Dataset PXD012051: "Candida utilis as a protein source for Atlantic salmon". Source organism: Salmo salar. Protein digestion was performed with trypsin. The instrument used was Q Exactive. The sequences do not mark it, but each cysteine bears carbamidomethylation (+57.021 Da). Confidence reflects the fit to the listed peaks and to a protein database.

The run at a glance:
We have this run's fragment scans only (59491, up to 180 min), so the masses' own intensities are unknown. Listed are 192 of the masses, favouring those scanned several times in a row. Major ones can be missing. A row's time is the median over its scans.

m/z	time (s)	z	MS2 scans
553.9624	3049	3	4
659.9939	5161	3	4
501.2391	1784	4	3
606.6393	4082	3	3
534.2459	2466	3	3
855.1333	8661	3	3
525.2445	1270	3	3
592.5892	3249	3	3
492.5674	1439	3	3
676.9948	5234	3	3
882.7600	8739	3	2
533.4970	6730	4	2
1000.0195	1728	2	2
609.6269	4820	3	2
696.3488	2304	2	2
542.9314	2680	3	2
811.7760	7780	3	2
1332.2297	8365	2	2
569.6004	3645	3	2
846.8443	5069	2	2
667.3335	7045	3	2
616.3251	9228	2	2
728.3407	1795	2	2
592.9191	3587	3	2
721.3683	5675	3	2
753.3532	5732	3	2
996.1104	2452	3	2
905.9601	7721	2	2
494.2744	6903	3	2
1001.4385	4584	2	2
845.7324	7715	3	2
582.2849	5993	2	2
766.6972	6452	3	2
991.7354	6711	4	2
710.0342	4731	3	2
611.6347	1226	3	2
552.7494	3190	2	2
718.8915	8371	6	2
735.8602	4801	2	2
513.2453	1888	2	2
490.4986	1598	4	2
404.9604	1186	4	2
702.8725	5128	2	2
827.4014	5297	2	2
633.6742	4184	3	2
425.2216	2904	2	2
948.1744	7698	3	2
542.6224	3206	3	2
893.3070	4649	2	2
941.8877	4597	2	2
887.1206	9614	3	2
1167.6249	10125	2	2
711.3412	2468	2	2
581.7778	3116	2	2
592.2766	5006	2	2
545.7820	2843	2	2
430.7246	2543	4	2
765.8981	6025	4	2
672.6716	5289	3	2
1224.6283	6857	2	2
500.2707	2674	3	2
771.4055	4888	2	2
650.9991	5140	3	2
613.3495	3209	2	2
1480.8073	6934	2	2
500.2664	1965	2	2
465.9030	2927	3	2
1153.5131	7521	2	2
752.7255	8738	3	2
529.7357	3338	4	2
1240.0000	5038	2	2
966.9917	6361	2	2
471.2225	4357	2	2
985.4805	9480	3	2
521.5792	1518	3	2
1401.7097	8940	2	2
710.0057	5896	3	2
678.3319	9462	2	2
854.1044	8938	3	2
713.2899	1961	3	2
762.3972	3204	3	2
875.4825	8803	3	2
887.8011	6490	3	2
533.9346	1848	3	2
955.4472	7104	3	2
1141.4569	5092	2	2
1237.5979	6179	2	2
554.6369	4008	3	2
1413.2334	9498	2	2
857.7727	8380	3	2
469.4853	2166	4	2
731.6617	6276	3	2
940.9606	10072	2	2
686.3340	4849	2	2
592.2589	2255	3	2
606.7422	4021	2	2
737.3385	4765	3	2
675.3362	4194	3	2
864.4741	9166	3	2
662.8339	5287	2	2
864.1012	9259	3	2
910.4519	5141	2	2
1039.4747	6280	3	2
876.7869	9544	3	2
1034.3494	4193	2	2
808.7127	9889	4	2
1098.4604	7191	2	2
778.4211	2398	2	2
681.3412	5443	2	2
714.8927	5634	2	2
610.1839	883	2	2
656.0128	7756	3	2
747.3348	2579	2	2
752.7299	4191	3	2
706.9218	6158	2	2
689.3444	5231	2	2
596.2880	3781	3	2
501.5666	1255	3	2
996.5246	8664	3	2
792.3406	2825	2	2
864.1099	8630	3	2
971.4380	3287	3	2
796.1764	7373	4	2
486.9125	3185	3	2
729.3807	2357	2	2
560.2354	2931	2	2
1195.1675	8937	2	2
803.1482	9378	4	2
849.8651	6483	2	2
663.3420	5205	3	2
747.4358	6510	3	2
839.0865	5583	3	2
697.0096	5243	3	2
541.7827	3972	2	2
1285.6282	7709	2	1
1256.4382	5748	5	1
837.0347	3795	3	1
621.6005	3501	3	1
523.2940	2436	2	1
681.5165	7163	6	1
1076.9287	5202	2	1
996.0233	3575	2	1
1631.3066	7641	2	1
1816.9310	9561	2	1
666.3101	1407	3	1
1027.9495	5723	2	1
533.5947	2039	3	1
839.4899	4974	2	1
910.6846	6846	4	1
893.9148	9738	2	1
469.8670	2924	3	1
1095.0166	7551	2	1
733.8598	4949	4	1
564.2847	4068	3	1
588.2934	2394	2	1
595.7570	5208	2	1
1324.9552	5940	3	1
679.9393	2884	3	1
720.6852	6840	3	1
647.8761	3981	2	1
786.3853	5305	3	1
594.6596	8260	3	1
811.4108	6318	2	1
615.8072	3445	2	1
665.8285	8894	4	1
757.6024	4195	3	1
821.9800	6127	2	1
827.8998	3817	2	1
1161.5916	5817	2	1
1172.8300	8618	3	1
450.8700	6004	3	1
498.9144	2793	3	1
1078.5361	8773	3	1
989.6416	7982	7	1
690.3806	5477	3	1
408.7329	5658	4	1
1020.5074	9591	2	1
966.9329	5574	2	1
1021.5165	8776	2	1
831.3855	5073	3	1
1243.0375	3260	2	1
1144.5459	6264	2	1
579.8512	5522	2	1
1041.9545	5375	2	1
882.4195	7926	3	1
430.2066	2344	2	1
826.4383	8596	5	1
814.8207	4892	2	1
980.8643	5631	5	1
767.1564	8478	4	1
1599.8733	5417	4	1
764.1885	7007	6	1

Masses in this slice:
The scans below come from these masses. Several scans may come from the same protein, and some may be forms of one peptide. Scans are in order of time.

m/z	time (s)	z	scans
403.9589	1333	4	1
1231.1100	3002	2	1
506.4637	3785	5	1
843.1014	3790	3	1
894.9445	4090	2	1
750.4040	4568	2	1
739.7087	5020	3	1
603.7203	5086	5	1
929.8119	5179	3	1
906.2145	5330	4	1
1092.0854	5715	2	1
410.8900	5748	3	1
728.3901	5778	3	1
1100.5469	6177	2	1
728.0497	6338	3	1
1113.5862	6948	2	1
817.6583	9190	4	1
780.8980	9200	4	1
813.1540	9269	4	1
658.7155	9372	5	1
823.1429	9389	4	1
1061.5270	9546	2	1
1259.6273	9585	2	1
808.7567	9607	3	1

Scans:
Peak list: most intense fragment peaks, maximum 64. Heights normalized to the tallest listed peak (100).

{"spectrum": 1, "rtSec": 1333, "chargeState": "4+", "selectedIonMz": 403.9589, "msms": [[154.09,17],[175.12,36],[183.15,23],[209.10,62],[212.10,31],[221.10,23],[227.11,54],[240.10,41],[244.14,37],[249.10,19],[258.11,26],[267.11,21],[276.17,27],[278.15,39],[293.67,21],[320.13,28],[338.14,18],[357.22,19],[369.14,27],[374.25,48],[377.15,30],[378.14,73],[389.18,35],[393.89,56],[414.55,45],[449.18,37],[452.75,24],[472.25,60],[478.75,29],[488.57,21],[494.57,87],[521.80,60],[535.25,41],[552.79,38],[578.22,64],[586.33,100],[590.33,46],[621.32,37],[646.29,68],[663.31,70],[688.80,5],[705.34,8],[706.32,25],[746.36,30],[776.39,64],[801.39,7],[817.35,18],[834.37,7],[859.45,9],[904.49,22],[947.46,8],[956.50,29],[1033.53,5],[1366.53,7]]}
Matched peaks:
278.15,y2+
535.25,y4+
663.31,y5+
776.39,y6+
904.49,y7+
452.75,y7++
1033.53,y8+
552.79,y9++
621.32,y10++
414.55,y10+++
389.18,y3-NH3+
646.29,y5-NH3+
320.13,internal EHA-H2O
338.14,internal EHA
Candidate: IQEHAEKIQEQMK as its M+1 isotope (0.98)

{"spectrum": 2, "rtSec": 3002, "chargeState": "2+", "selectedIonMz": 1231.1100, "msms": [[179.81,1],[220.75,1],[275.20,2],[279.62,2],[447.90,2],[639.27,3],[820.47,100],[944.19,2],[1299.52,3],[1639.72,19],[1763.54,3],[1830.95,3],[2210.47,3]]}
Matched peaks: none
Candidate: no reliable match

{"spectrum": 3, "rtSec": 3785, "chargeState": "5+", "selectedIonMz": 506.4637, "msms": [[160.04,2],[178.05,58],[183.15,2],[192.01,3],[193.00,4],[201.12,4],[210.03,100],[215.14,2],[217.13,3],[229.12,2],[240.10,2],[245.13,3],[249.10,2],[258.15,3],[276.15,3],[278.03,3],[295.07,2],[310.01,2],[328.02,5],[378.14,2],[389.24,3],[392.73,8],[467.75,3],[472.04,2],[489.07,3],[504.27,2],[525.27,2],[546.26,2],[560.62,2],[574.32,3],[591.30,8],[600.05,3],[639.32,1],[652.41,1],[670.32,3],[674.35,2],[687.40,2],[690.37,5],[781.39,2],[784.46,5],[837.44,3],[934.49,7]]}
Matched peaks:
276.15,y2+
389.24,y3+
504.27,y4+
591.30,y5+
690.37,y6+
837.44,y7+
934.49,y8+
467.75,y8++
258.15,y2-H2O+
781.39,y13-NH3++
Candidate: IQEHAEKIQEQMKPFVSDIEK as its M+1 isotope (0.90)

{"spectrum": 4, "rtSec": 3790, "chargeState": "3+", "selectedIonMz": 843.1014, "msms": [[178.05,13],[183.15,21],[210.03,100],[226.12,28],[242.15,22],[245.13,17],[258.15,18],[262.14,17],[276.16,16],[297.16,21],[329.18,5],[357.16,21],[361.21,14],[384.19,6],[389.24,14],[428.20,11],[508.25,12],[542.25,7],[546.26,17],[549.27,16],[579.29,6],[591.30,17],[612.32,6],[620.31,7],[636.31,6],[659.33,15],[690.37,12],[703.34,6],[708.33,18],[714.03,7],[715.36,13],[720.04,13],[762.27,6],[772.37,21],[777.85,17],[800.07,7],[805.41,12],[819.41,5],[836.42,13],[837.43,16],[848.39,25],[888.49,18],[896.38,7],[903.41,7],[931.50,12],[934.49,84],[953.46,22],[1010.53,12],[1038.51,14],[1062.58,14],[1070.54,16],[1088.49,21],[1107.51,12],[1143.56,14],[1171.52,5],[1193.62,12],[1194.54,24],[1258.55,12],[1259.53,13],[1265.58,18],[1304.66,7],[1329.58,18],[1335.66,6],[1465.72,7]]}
Matched peaks:
276.16,y2+
389.24,y3+
591.30,y5+
690.37,y6+
837.43,y7+
934.49,y8+
1062.58,y9+
1193.62,y10+
1010.53,y17++
1143.56,y19++
805.41,y20+++
242.15,b2+
508.25,b4+
579.29,b5+
708.33,b6+
836.42,b7+
1465.72,b12+
258.15,y2-H2O+
1304.66,y11-NH3+
1070.54,y18-NH3++
931.50,b8-H2O+
659.33,b11-NH3++
329.18,internal AEK
546.26,internal PFVSD
Candidate: IQEHAEKIQEQMKPFVSDIEK (0.99)

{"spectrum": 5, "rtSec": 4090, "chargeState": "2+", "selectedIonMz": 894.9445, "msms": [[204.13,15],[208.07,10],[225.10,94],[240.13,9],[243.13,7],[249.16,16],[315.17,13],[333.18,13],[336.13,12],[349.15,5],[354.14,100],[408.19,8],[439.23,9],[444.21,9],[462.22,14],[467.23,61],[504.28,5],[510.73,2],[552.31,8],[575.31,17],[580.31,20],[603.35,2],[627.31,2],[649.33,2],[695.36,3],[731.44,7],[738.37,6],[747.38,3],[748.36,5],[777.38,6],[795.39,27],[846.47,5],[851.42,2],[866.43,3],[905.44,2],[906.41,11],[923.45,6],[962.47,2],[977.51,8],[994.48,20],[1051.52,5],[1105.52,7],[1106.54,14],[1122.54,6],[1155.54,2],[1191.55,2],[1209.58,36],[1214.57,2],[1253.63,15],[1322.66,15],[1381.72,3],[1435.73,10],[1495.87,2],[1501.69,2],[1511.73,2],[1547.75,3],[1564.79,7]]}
Matched peaks:
204.13,y2+
333.18,y3+
462.22,y4+
575.31,y5+
738.37,y6+
923.45,y8+
1122.54,y10+
1209.58,y11+
1322.66,y12+
1435.73,y13+
1564.79,y14+
851.42,y15++
225.10,b2+
354.14,b3+
467.23,b4+
580.31,b5+
795.39,b7+
866.43,b8+
994.48,b9+
1051.52,b10+
1214.57,b11+
315.17,y3-H2O+
444.21,y4-H2O+
905.44,y8-H2O+
906.41,y8-NH3+
1105.52,y10-NH3+
1547.75,y14-NH3+
336.13,b3-H2O+
649.33,b6-H2O+
777.38,b7-H2O+
439.23,a4+
552.31,a5+
243.13,internal EL
349.15,internal QGY
Candidate: SHELISQAQGYLEEGK (0.99)
Probable second peptide in the scan: YIEKFEMDKVLSER, 2+, precursor 893.96. Ions: y4+ 504.28, y6+ 731.44, y7+ 846.47, y8+ 977.51, y9+ 1106.54, y10+ 1253.63, y11+ 1381.72

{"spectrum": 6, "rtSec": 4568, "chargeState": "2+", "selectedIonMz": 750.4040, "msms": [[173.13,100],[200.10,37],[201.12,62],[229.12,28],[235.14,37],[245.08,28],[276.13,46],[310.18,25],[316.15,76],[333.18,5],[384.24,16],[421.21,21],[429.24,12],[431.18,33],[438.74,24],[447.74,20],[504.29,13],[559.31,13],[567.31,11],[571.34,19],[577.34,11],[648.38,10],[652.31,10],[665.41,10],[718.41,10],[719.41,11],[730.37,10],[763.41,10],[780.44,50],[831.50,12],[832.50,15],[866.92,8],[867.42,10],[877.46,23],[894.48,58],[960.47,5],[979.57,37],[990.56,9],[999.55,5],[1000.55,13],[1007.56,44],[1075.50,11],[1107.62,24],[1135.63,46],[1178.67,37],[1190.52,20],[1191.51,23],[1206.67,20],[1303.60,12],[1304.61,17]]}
Matched peaks:
384.24,b3+
665.41,b6+
780.44,b7+
894.48,b8+
447.74,b8++
1007.56,b9+
504.29,b9++
1135.63,b10+
1206.67,b11+
276.13,y2-H2O+
577.34,b5-NH3+
648.38,b6-NH3+
763.41,b7-NH3+
877.46,b8-NH3+
438.74,b8-H2O++
559.31,b10-H2O++
979.57,a9+
1107.62,a10+
1178.67,a11+
Candidate: QVRPIADNLQAQF (0.99)

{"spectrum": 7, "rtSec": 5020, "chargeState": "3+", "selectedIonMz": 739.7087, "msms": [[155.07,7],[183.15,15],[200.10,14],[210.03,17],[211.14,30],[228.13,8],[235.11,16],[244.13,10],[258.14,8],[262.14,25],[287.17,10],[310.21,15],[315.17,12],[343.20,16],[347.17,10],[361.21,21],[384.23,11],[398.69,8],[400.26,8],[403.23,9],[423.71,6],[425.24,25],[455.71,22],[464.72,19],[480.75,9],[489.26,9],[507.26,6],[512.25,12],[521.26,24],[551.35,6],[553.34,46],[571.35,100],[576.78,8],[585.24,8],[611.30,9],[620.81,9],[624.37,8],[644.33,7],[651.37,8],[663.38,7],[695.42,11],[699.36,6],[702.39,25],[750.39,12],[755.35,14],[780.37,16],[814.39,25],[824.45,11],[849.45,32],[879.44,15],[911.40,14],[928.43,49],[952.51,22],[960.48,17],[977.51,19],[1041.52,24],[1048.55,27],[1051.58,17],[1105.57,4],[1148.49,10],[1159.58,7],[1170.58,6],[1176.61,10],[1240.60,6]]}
Matched peaks:
262.14,y2+
361.21,y3+
571.35,y5+
702.39,y6+
849.45,y7+
977.51,y8+
489.26,y8++
1048.55,y9+
1176.61,y10+
228.13,b2+
384.23,b3+
699.36,b6+
814.39,b7+
928.43,b8+
464.72,b8++
1041.52,b9+
521.26,b9++
1240.60,b11+
620.81,b11++
244.13,y2-H2O+
343.20,y3-H2O+
553.34,y5-H2O+
960.48,y8-NH3+
480.75,y8-NH3++
1159.58,y10-NH3+
611.30,b5-NH3+
750.39,b7-CH4SO+
398.69,b7-H2O++
911.40,b8-NH3+
455.71,b8-H2O++
512.25,b9-H2O++
1105.57,b10-CH4SO+
576.78,b10-NH3++
183.15,internal PL-CO
200.10,internal QA
211.14,internal PL
310.21,internal PLV
347.17,internal AQF
425.24,internal PLVD
Candidate: QVRPM(+15.99)ADNLQAQFMPLVDK (0.99)

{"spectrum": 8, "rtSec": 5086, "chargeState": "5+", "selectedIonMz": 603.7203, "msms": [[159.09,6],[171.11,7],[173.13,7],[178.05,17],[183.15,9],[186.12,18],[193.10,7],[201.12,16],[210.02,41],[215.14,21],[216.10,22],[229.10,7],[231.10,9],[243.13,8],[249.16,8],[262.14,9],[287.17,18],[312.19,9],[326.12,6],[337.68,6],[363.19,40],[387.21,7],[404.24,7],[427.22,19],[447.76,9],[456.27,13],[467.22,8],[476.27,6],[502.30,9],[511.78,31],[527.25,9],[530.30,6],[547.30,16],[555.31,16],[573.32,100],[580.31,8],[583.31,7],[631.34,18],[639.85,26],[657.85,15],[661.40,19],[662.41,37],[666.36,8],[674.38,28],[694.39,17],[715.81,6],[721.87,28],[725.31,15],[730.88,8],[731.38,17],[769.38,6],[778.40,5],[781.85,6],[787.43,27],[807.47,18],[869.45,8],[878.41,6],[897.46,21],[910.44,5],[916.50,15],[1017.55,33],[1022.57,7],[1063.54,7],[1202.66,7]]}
Matched peaks:
262.14,y2+
363.19,y3+
476.27,y4+
573.32,y5+
287.17,y5++
674.38,y6+
337.68,y6++
916.50,y8+
1017.55,y9+
1202.66,y11+
666.36,y12++
730.88,y13++
787.43,y14++
897.46,y16++
694.39,b6+
807.47,b7+
404.24,b7++
447.76,b8++
1022.57,b9+
511.78,b9++
547.30,b10++
639.85,b12++
555.31,y5-H2O+
657.85,y12-NH3++
721.87,y13-H2O++
778.40,y14-H2O++
631.34,b12-NH3++
173.13,internal IS-CO
186.12,internal GK
201.12,internal IS
215.14,internal IT
216.10,internal SQ
231.10,internal TE
243.13,internal EL
312.19,internal ITP
427.22,internal PLTD
467.22,internal SHEL
Candidate: VKSHELISQAQGYLEEGKTEITPLTDK (0.99)

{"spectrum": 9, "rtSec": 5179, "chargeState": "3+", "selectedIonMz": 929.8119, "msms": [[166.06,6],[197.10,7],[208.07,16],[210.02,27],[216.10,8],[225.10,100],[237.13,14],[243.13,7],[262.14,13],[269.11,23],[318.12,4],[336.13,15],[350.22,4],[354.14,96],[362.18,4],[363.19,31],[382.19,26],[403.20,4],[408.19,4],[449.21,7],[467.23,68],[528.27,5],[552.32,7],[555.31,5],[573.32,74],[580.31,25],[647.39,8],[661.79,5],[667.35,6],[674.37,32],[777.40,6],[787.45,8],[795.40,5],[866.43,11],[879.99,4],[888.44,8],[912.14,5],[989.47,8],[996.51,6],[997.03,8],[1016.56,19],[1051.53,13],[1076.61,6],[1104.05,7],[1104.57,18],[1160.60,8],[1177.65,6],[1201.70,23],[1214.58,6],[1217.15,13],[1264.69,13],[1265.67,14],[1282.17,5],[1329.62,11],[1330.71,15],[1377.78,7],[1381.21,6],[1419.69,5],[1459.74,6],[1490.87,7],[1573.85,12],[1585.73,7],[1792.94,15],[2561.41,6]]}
Matched peaks:
262.14,y2+
363.19,y3+
573.32,y5+
674.37,y6+
787.45,y7+
1016.56,y9+
1201.70,y11+
1330.71,y12+
1459.74,y13+
1792.94,y16+
996.51,y18++
1104.05,y20++
1160.60,y21++
1217.15,y22++
225.10,b2+
354.14,b3+
467.23,b4+
580.31,b5+
667.35,b6+
795.40,b7+
866.43,b8+
1051.53,b10+
1214.58,b11+
1585.73,b14+
555.31,y5-H2O+
888.44,y16-NH3++
336.13,b3-H2O+
449.21,b4-H2O+
197.10,a2+
552.32,a5+
216.10,internal SQ
243.13,internal EL
Candidate: SHELISQAQGYLEEGKTQITPLTDK as its M+1 isotope (0.90)

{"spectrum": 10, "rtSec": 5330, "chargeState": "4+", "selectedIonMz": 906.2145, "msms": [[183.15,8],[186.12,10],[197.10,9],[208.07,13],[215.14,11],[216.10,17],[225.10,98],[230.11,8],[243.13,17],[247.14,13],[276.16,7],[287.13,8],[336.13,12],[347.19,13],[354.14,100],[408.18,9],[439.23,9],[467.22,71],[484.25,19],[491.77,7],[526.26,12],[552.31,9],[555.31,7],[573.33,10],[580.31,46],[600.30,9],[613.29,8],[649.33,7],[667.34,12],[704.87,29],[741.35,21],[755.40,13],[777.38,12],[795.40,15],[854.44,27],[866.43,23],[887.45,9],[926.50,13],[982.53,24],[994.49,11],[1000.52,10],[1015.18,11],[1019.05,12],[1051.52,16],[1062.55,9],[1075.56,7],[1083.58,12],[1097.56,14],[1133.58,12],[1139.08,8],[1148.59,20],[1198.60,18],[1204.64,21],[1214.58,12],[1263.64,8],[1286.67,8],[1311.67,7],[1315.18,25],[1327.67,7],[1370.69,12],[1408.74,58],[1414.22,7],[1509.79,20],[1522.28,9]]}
Relative to scan 5, the neutral mass is about 1832.95 Da heavier. Shared peaks include that scan's b3+, b4+, b5+, b7+, b8+, b9+, b10+ and b11+.
Matched peaks:
276.16,y2+
347.19,y3+
484.25,y4+
613.29,y5+
741.35,y6+
854.44,y7+
982.53,y8+
491.77,y8++
1097.56,y9+
1198.60,y10+
1408.74,y12+
704.87,y12++
1509.79,y13+
755.40,y13++
926.50,y16++
1019.05,y18++
1083.58,y19++
1204.64,y21++
1414.22,y25++
225.10,b2+
354.14,b3+
467.22,b4+
580.31,b5+
667.34,b6+
795.40,b7+
866.43,b8+
994.49,b9+
1051.52,b10+
526.26,b10++
1214.58,b11+
1327.67,b12+
1139.08,y20-H2O++
336.13,b3-H2O+
649.33,b6-H2O+
777.38,b7-H2O+
197.10,a2+
439.23,a4+
552.31,a5+
186.12,internal GK
215.14,internal IT
216.10,internal SQ
230.11,internal TQ
243.13,internal EL
287.13,internal SQA
555.31,internal PLTDK
Candidate: SHELISQAQGYLEEGKTQITPLTDKIQEHAEK (0.99)

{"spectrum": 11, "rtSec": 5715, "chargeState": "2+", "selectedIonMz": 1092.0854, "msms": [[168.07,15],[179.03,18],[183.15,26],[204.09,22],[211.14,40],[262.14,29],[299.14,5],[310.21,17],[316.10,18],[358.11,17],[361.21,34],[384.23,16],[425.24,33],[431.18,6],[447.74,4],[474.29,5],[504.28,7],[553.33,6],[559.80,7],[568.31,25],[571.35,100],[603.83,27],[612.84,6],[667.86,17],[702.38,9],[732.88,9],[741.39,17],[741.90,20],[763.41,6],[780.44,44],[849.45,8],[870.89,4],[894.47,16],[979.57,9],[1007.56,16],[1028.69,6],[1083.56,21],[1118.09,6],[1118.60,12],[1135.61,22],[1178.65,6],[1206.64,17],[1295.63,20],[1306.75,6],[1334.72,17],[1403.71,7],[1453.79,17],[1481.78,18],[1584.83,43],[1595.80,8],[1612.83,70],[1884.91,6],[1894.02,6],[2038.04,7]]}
Relative to scan 6, the neutral mass is about 683.36 Da heavier. The peaks in common include scan 6's b3+, b7+, b8+, b9+, b9++, b10+ and b11+.
Matched peaks:
262.14,y2+
361.21,y3+
474.29,y4+
571.35,y5+
702.38,y6+
849.45,y7+
384.23,b3+
780.44,b7+
894.47,b8+
1007.56,b9+
504.28,b9++
1135.61,b10+
568.31,b10++
1206.64,b11+
603.83,b11++
1334.72,b12+
667.86,b12++
1481.78,b13+
741.39,b13++
1612.83,b14+
553.33,y5-H2O+
763.41,b7-NH3+
1118.60,b10-NH3+
559.80,b10-NH3++
732.88,b13-NH3++
1595.80,b14-NH3+
979.57,a9+
1178.65,a11+
1453.79,a13+
1584.83,a14+
1083.56,prec-NH3++
183.15,internal PI-CO
211.14,internal PI
310.21,internal PLV
425.24,internal PLVD
741.90,b13++ isotope
Candidate: QVRPIADNLQAQFMPLVDK (0.99)

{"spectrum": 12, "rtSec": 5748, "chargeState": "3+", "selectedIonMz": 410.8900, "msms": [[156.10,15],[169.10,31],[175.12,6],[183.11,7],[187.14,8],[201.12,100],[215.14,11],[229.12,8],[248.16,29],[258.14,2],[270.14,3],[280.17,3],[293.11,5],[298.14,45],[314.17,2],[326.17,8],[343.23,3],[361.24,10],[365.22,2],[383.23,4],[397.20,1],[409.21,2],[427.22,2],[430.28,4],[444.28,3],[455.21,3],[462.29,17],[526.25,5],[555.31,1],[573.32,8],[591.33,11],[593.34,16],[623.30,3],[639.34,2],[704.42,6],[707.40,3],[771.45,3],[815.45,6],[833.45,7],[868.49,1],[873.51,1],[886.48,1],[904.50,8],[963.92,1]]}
Matched peaks:
248.16,y2+
361.24,y3+
462.29,y4+
591.33,y5+
704.42,y6+
833.45,y7+
904.50,y8+
229.12,b2+
326.17,b3+
397.20,b4+
526.25,b5+
639.34,b6+
343.23,y3-H2O+
444.28,y4-H2O+
573.32,y5-H2O+
815.45,y7-H2O+
886.48,y8-H2O+
201.12,a2+
169.10,internal PA
187.14,internal TL-CO
215.14,internal TL
298.14,internal PAE
314.17,internal AEI
Candidate: DIPAEIETLTK as its M+1 isotope (0.90)

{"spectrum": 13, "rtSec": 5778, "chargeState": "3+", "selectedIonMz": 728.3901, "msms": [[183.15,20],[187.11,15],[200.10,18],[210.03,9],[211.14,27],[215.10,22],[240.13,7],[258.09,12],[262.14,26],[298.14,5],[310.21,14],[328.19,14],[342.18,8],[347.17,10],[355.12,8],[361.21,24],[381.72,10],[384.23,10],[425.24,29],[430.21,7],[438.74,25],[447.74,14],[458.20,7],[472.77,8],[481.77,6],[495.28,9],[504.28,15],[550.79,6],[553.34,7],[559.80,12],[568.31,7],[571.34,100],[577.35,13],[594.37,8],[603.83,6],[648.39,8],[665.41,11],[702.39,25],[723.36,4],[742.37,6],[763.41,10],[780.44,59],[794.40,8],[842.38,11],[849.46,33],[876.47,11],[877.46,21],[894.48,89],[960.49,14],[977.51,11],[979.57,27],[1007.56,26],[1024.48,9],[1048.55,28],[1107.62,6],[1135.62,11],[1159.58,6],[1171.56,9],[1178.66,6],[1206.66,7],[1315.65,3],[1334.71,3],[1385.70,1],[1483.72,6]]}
The same neutral mass as scan 11, in a different charge state. Recurring here: scan 11's b11+, b11++, b12+, y2+, y3+, y5+, y6+ and y7+.
Matched peaks:
262.14,y2+
361.21,y3+
571.34,y5+
702.39,y6+
849.46,y7+
977.51,y8+
1048.55,y9+
384.23,b3+
594.37,b5+
665.41,b6+
780.44,b7+
894.48,b8+
447.74,b8++
1007.56,b9+
504.28,b9++
1135.62,b10+
568.31,b10++
1206.66,b11+
603.83,b11++
1334.71,b12+
553.34,y5-H2O+
960.49,y8-NH3+
1159.58,y10-NH3+
577.35,b5-NH3+
648.39,b6-NH3+
763.41,b7-NH3+
381.72,b7-H2O++
876.47,b8-H2O+
877.46,b8-NH3+
438.74,b8-H2O++
495.28,b9-H2O++
559.80,b10-NH3++
979.57,a9+
1107.62,a10+
1178.66,a11+
183.15,internal PI-CO
187.11,internal VD-CO
200.10,internal QA
211.14,internal PI
215.10,internal VD
310.21,internal PLV
342.18,internal MPL
347.17,internal AQF
425.24,internal PLVD
Candidate: QVRPIADNLQAQFMPLVDK (0.99)

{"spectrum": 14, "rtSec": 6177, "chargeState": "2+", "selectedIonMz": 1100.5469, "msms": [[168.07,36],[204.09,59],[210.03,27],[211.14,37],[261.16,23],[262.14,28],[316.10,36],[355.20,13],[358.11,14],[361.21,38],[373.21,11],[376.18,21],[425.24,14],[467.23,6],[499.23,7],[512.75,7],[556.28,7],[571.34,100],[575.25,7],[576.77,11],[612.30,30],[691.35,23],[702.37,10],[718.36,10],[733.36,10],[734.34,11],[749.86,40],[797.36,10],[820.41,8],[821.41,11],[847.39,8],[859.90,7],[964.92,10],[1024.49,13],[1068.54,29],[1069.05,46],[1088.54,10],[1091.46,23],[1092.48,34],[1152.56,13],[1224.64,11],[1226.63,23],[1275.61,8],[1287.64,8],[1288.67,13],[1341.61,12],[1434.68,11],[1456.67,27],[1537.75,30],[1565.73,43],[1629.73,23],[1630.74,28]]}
Compared with scan 7, the neutral mass is about 17.03 Da lighter. The peaks in common include that scan's y2+, y3+, y5+ and y6+. Shifted by that mass, divided by the ion's charge: scan 7's b7+ to 797.36, b9+ to 1024.49, b9++ to 512.75, b11++ to 612.30.
Matched peaks:
262.14,y2+
361.21,y3+
571.34,y5+
702.37,y6+
797.36,b7+
1024.49,b9+
512.75,b9++
1152.56,b10+
576.77,b10++
612.30,b11++
749.86,b13++
1629.73,b14+
859.90,y15-H2O++
733.36,b7-CH4SO+
1287.64,b12-CH4SO+
1068.54,prec-CH4SO++
425.24,internal PLVD
1069.05,prec-CH4SO++ isotope
1630.74,b14+ isotope
Candidate: (-17.03)-QVRPM(+15.99)ADNLQAQFMPLVDK (0.90)

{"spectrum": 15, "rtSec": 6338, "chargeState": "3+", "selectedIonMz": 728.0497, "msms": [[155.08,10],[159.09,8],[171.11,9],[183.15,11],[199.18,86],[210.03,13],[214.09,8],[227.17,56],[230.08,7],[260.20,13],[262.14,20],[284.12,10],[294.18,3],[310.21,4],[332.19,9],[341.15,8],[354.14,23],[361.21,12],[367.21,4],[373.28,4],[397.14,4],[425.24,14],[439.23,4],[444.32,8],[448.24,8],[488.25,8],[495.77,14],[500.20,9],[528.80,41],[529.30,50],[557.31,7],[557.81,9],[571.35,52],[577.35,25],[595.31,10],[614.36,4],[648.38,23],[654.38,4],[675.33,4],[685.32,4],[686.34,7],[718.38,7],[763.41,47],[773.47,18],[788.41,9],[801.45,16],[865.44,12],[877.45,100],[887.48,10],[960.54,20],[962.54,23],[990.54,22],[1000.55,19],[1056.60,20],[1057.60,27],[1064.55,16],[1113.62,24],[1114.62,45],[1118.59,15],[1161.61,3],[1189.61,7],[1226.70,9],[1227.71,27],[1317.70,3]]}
Relative to scan 13, this peptide measures about 1.02 Da lighter. Recurring here: scan 13's y2+, y3+ and y5+.
Matched peaks:
262.14,y2+
361.21,y3+
571.35,y5+
718.38,y6+
865.44,y7+
1064.55,y9+
367.21,b3+
577.35,b5+
648.38,b6+
763.41,b7+
877.45,b8+
439.23,b8++
990.54,b9+
495.77,b9++
1118.59,b10+
1317.70,b12+
654.38,y6-CH4SO+
801.45,y7-CH4SO+
488.25,y8-H2O++
1000.55,y9-CH4SO+
962.54,a9+
310.21,internal PLV
425.24,internal PLVD
Candidate: (-17.03)-QVRPIADNLQAQFM(+15.99)PLVDK (0.99)

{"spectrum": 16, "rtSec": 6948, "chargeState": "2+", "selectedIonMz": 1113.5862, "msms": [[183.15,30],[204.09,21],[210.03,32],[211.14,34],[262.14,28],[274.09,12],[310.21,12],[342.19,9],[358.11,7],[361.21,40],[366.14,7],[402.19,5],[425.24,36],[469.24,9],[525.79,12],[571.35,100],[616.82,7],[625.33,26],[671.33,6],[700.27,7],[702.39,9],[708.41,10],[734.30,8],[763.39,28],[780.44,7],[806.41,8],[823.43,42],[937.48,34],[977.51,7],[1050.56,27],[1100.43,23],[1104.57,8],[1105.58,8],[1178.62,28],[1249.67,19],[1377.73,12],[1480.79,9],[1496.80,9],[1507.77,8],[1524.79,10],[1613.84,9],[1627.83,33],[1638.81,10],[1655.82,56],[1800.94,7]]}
Compared with scan 11, this peptide measures about 43.00 Da heavier. Shared peaks include scan 11's y2+, y3+, y5+ and y6+. Moved by the same mass, divided by the ion's charge: that scan's b7+ to 823.43, b8+ to 937.48, b9+ to 1050.56, b9++ to 525.79, b10+ to 1178.62.
Matched peaks:
262.14,y2+
361.21,y3+
571.35,y5+
702.39,y6+
977.51,y8+
708.41,b6+
823.43,b7+
937.48,b8+
1050.56,b9+
525.79,b9++
1178.62,b10+
1249.67,b11+
625.33,b11++
1377.73,b12+
1524.79,b13+
1655.82,b14+
806.41,b7-NH3+
616.82,b11-NH3++
1507.77,b13-NH3+
1638.81,b14-NH3+
1496.80,a13+
1627.83,a14+
1104.57,prec-H2O++
183.15,internal PI-CO
211.14,internal PI
310.21,internal PLV
342.19,internal MPL
425.24,internal PLVD
Candidate: (+43.01)-QVRPIADNLQAQFMPLVDK (0.65); else something unlisted (0.35)

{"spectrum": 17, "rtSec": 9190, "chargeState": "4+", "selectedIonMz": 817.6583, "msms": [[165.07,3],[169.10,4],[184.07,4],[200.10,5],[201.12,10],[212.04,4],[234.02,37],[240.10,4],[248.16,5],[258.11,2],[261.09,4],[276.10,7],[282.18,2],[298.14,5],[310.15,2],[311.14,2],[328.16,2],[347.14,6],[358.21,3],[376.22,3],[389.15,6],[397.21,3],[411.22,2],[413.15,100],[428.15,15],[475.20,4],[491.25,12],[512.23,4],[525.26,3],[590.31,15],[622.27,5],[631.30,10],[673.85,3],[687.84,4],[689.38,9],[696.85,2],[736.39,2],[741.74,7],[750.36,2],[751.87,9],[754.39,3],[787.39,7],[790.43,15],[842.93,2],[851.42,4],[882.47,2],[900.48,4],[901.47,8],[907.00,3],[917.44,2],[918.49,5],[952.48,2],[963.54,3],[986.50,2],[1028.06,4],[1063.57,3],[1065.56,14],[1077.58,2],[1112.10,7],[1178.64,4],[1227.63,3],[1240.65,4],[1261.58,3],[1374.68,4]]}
Matched peaks:
248.16,y2+
376.22,y3+
491.25,y4+
590.31,y5+
689.38,y6+
790.43,y7+
918.49,y8+
1065.56,y9+
1178.64,y10+
276.10,b2+
347.14,b3+
475.20,b4+
622.27,b5+
750.36,b6+
1261.58,b11+
631.30,b11++
1374.68,b12+
687.84,b12++
751.87,b13++
787.39,b14++
851.42,b15++
358.21,y3-H2O+
900.48,y8-H2O+
901.47,y8-NH3+
282.18,internal PLA
328.16,internal QAQ
389.15,internal QME
397.21,internal PLAD
512.23,internal PLADD
Candidate: M(+15.99)QAQFKPLADDLQAQMEQLFQTVVDQTK (0.99)

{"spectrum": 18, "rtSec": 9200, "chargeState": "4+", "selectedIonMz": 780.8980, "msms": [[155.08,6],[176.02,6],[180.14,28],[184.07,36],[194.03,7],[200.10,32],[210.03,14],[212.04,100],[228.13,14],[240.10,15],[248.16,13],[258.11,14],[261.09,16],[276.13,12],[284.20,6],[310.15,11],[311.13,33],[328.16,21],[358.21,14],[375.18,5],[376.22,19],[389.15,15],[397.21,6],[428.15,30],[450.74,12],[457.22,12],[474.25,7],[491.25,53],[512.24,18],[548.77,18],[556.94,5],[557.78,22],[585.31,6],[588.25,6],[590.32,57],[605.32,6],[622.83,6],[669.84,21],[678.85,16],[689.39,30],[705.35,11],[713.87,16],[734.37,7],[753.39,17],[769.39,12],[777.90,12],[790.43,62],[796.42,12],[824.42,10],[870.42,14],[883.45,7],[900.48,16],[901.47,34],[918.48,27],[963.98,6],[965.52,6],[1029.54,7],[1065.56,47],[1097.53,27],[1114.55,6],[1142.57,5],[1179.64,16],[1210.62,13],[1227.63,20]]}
Compared with scan 17, this peptide measures about 147.04 Da lighter. The peaks in common include scan 17's y2+, y3+, y4+, y5+, y6+, y7+ and y9+. Moved by the same mass, divided by the ion's charge: that scan's b4+ to 328.16 (b3+ here), b11+ to 1114.55 (b10+ here), b11++ to 557.78 (b10++ here), b12+ to 1227.63 (b11+ here), b14++ to 713.87 (b13++ here).
Matched peaks:
248.16,y2+
376.22,y3+
491.25,y4+
590.32,y5+
689.39,y6+
790.43,y7+
1065.56,y9+
200.10,b2+
328.16,b3+
1114.55,b10+
557.78,b10++
1227.63,b11+
713.87,b13++
777.90,b14++
358.21,y3-H2O+
900.48,y8-H2O+
901.47,y8-NH3+
450.74,y8-H2O++
310.15,b3-H2O+
311.13,b3-NH3+
457.22,b4-H2O+
585.31,b5-H2O+
1097.53,b10-NH3+
548.77,b10-H2O++
1210.62,b11-NH3+
605.32,b11-H2O++
669.84,b12-NH3++
705.35,b13-NH3++
769.39,b14-NH3++
240.10,internal EQ-H2O
258.11,internal EQ
261.09,internal ME
276.13,internal QF
389.15,internal QME
397.21,internal PLAD
512.24,internal PLADD
Candidate: QAQFKPLADDLQAQMEQLFQTVVDQTK (0.99)

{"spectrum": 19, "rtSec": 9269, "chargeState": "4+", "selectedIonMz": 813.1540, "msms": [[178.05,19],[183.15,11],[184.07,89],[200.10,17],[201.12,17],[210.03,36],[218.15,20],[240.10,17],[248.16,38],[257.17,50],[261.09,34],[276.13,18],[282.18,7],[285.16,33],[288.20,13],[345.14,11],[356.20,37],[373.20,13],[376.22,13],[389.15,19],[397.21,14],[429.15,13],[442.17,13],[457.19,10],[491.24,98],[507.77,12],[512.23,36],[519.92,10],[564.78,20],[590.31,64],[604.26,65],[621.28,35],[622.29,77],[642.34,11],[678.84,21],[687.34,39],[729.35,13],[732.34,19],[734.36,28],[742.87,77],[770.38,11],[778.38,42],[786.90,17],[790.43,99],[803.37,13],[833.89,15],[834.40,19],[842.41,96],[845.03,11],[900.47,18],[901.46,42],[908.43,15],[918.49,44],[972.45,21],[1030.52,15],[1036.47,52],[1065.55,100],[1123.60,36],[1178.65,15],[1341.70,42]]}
Matched peaks:
248.16,y2+
376.22,y3+
491.24,y4+
590.31,y5+
790.43,y7+
918.49,y8+
1065.55,y9+
1178.65,y10+
564.78,b10++
622.29,b11++
678.84,b12++
742.87,b13++
778.38,b14++
842.41,b15++
972.45,b17++
1036.47,b18++
900.47,y8-H2O+
901.46,y8-NH3+
457.19,b4-H2O+
604.26,b5-H2O+
732.34,b6-H2O+
833.89,b15-NH3++
200.10,internal QA
201.12,internal TV
261.09,internal ME
276.13,internal QF
282.18,internal PLA
389.15,internal QME
834.40,b15-NH3++ isotope
Candidate: M(+15.99)QAQFKPLAD(-18.01)DLQAQMEQLFQTVVDQTK (0.25); else M(+15.99)QAQFKPLADD(-18.01)LQAQMEQLFQTVVDQTK (0.10); else something unlisted (0.65)
Localization is not certain.

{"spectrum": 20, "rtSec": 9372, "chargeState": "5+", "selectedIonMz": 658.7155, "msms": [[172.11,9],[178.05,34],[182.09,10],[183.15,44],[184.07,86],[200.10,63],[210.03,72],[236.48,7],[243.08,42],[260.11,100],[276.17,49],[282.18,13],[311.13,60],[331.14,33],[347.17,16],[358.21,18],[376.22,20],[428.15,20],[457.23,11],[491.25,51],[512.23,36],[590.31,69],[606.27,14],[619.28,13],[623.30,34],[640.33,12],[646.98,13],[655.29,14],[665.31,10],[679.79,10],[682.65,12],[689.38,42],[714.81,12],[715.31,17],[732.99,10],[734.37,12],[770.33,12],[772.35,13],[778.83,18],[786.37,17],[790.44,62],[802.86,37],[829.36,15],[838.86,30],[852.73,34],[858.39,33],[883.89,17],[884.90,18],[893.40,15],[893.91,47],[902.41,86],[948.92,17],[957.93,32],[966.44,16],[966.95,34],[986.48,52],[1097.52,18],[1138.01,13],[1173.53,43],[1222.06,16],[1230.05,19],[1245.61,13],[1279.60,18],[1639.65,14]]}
Compared with scan 17, the neutral mass is about 21.94 Da heavier. Shared peaks include scan 17's y3+, y4+, y5+, y6+ and y7+.
Matched peaks:
376.22,y3+
491.25,y4+
590.31,y5+
689.38,y6+
790.44,y7+
802.86,y13++
902.41,y15++
966.44,y16++
1138.01,y19++
1173.53,y20++
1230.05,y21++
260.11,b2+
331.14,b3+
606.27,b5+
734.37,b6+
1245.61,b11+
623.30,b11++
358.21,y3-H2O+
858.39,y14-NH3++
893.40,y15-H2O++
893.91,y15-NH3++
957.93,y16-NH3++
243.08,b2-NH3+
172.11,internal QA-CO
200.10,internal QA
276.17,internal FK
282.18,internal PLA
347.17,internal AQF
512.23,internal PLADD
966.95,y16++ isotope
Candidate: MQAQFKPLADDLQAQMEQLFQTVVDQTK, carrying a calcium ion in place of two protons (+37.947 Da) at an undetermined site (0.90)

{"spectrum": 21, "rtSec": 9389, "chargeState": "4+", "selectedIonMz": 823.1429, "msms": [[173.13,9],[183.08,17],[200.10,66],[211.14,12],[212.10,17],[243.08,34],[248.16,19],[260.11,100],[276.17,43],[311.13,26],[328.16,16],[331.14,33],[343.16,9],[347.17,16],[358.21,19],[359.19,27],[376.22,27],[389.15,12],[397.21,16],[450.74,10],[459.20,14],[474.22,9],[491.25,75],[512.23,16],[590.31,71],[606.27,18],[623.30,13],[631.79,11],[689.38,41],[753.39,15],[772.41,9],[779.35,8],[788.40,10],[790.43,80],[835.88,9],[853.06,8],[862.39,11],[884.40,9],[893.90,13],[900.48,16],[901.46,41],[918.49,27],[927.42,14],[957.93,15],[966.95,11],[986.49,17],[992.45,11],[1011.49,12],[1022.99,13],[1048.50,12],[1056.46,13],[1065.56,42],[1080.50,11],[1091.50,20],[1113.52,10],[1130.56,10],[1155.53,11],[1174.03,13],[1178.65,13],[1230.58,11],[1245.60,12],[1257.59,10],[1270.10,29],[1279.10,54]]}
Same neutral mass as scan 20, in a different charge state and at about the same time. Shared peaks include scan 20's b5+, b11+, b11++, y3+, y4+, y5+, y6+ and y7+.
Matched peaks:
248.16,y2+
376.22,y3+
491.25,y4+
590.31,y5+
689.38,y6+
790.43,y7+
918.49,y8+
1065.56,y9+
1022.99,y17++
1080.50,y18++
260.11,b2+
331.14,b3+
459.20,b4+
606.27,b5+
1130.56,b10+
1245.60,b11+
623.30,b11++
1056.46,b18++
358.21,y3-H2O+
359.19,y3-NH3+
474.22,y4-NH3+
900.48,y8-H2O+
901.46,y8-NH3+
450.74,y8-H2O++
893.90,y15-NH3++
957.93,y16-NH3++
1270.10,y22-NH3++
243.08,b2-NH3+
200.10,internal QA
211.14,internal PL
276.17,internal FK
328.16,internal QAQ
343.16,internal VDQ
347.17,internal AQF
397.21,internal PLAD
512.23,internal PLADD
Candidate: MQAQFKPLADDLQAQMEQLFQTVVDQTK, carrying a calcium ion in place of two protons (+37.947 Da) at an undetermined site (0.90)

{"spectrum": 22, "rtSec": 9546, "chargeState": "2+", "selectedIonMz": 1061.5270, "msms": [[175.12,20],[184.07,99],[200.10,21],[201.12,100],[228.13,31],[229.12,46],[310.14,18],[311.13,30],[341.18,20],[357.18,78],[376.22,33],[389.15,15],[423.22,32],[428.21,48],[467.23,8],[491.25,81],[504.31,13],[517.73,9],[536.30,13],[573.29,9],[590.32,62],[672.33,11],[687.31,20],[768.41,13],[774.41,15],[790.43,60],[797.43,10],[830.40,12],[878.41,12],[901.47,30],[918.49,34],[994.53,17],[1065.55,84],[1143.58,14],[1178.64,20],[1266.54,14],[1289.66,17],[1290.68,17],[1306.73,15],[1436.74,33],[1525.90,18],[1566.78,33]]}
Relative to scan 18, the neutral mass is about 998.52 Da lighter. The peaks in common include scan 18's y3+, y4+, y5+, y7+ and y9+.
Matched peaks:
376.22,y3+
491.25,y4+
590.32,y5+
790.43,y7+
918.49,y8+
1065.55,y9+
1178.64,y10+
1566.78,y13+
229.12,b2+
357.18,b3+
428.21,b4+
687.31,b6+
573.29,y5-NH3+
901.47,y8-NH3+
1289.66,y11-NH3+
201.12,a2+
200.10,internal QA
389.15,internal QME
1290.68,y11-NH3+ isotope
Candidate: DLQAQMEQLFQTVVDQTK (0.99)

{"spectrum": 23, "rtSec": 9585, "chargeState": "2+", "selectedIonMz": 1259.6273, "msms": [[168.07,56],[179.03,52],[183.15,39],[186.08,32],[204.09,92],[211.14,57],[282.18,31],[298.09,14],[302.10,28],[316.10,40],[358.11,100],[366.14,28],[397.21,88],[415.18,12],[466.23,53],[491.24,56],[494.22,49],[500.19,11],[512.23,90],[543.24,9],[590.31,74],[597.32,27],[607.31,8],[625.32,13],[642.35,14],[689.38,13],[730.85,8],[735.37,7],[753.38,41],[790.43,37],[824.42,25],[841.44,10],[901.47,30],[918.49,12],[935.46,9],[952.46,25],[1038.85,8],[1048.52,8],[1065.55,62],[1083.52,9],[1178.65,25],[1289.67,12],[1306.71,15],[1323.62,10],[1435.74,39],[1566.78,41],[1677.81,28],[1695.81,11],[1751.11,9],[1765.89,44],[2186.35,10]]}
Relative to scan 22, this peptide measures about 396.20 Da heavier. Shared peaks include scan 22's y4+, y5+, y7+, y8+, y9+, y10+ and y13+. Shifted by that mass: scan 22's b2+ to 625.32 (b6+ here), b3+ to 753.38 (b7+ here), b4+ to 824.42 (b8+ here), b6+ to 1083.52 (b10+ here).
Matched peaks:
491.24,y4+
590.31,y5+
689.38,y6+
790.43,y7+
918.49,y8+
1065.55,y9+
1178.65,y10+
1306.71,y11+
1435.74,y12+
1566.78,y13+
1765.89,y15+
211.14,b2+
282.18,b3+
397.21,b4+
512.23,b5+
625.32,b6+
753.38,b7+
824.42,b8+
952.46,b9+
1083.52,b10+
901.47,y8-NH3+
1048.52,y9-NH3+
1289.67,y11-NH3+
1677.81,y14-NH3+
494.22,b5-H2O+
607.31,b6-H2O+
735.37,b7-H2O+
935.46,b9-NH3+
183.15,a2+
597.32,a6+
302.10,internal ADD
415.18,internal LADD
Candidate: PLADDLQAQMEQLFQTVVDQTK (0.99)

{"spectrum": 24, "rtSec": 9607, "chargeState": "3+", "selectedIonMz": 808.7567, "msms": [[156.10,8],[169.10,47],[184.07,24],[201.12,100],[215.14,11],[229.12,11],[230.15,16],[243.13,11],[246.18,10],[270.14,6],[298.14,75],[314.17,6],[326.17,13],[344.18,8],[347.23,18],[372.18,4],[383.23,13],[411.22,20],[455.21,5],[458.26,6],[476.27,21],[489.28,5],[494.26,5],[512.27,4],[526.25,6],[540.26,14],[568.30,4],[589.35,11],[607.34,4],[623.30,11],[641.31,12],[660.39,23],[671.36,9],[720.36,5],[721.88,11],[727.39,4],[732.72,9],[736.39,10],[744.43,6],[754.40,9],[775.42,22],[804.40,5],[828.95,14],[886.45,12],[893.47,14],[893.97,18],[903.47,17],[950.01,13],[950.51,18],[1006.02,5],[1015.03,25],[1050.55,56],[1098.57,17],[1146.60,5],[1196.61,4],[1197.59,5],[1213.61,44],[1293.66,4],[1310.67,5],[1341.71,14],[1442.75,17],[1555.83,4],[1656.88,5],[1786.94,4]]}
Matched peaks:
246.18,y2+
347.23,y3+
476.27,y4+
589.35,y5+
660.39,y6+
775.42,y7+
903.47,y8+
1050.55,y9+
1213.61,y10+
1341.71,y11+
671.36,y11++
1442.75,y12+
721.88,y12++
1555.83,y13+
1656.88,y14+
828.95,y14++
893.47,y15++
950.01,y16++
1098.57,y19++
732.72,y19+++
229.12,b2+
326.17,b3+
526.25,b5+
458.26,y4-H2O+
886.45,y8-NH3+
1006.02,y17-NH3++
1146.60,y20-NH3++
201.12,a2+
169.10,internal PA
215.14,internal TL
230.15,internal TK
243.13,internal EI
298.14,internal PAE
314.17,internal AEI
344.18,internal IET
372.18,internal EIE
411.22,internal IPAE
540.26,internal PAEIE
641.31,internal PAEIET
893.97,y15++ isotope
950.51,y16++ isotope
Candidate: DIPAEIETLTKYFQDAIETVK (0.99)

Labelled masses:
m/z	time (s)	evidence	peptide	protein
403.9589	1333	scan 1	IQEHAEKIQEQMK as its M+1 isotope	AFP4
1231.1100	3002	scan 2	no label	-
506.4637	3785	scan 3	IQEHAEKIQEQMKPFVSDIEK as its M+1 isotope	AFP4
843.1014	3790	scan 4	IQEHAEKIQEQMKPFVSDIEK	AFP4
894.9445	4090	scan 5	SHELISQAQGYLEEGK	AFP4
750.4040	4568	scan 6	QVRPIADNLQAQF	AFP4
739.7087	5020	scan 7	QVRPM(+15.99)ADNLQAQFMPLVDK	a variant or close relative of AFP4
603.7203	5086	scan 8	VKSHELISQAQGYLEEGKTEITPLTDK	AFP4 (or a close relative)
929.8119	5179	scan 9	SHELISQAQGYLEEGKTQITPLTDK as its M+1 isotope	AFP4
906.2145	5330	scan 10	SHELISQAQGYLEEGKTQITPLTDKIQEHAEK	AFP4
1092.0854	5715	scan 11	QVRPIADNLQAQFMPLVDK	AFP4
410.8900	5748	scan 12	DIPAEIETLTK as its M+1 isotope	AFP4
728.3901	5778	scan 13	QVRPIADNLQAQFMPLVDK	AFP4
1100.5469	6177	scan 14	(-17.03)-QVRPM(+15.99)ADNLQAQFMPLVDK	a variant or close relative of AFP4
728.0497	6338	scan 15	(-17.03)-QVRPIADNLQAQFM(+15.99)PLVDK	AFP4
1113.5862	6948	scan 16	(+43.01)-QVRPIADNLQAQFMPLVDK (uncertain)	AFP4, if the peptide is right
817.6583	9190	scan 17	M(+15.99)QAQFKPLADDLQAQMEQLFQTVVDQTK	AFP4
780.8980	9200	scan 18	QAQFKPLADDLQAQMEQLFQTVVDQTK	AFP4
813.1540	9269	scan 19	M(+15.99)QAQFKPLAD(-18.01)DLQAQMEQLFQTVVDQTK (only a guess)	AFP4, if the peptide is right
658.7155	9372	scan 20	MQAQFKPLADDLQAQMEQLFQTVVDQTK with a calcium ion in place of two protons (+37.947 Da); the site is not settled	AFP4
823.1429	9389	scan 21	MQAQFKPLADDLQAQMEQLFQTVVDQTK + a calcium ion in place of two protons (+37.947 Da) (site open)	AFP4
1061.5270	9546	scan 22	DLQAQMEQLFQTVVDQTK	AFP4
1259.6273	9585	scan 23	PLADDLQAQMEQLFQTVVDQTK	AFP4
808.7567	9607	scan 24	DIPAEIETLTKYFQDAIETVK	AFP4

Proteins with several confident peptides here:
- Scans 1, 3, 4, 5, 6, 7, 8, 9, 10, 11, 12, 13, 14, 15, 17, 18, 20, 21, 22, 23 and 24: 15 peptides of Type-4 ice-structuring protein LS-12 (AFP4, B5XDA4) or of its close relatives. Scans 16 and 19 may belong here too.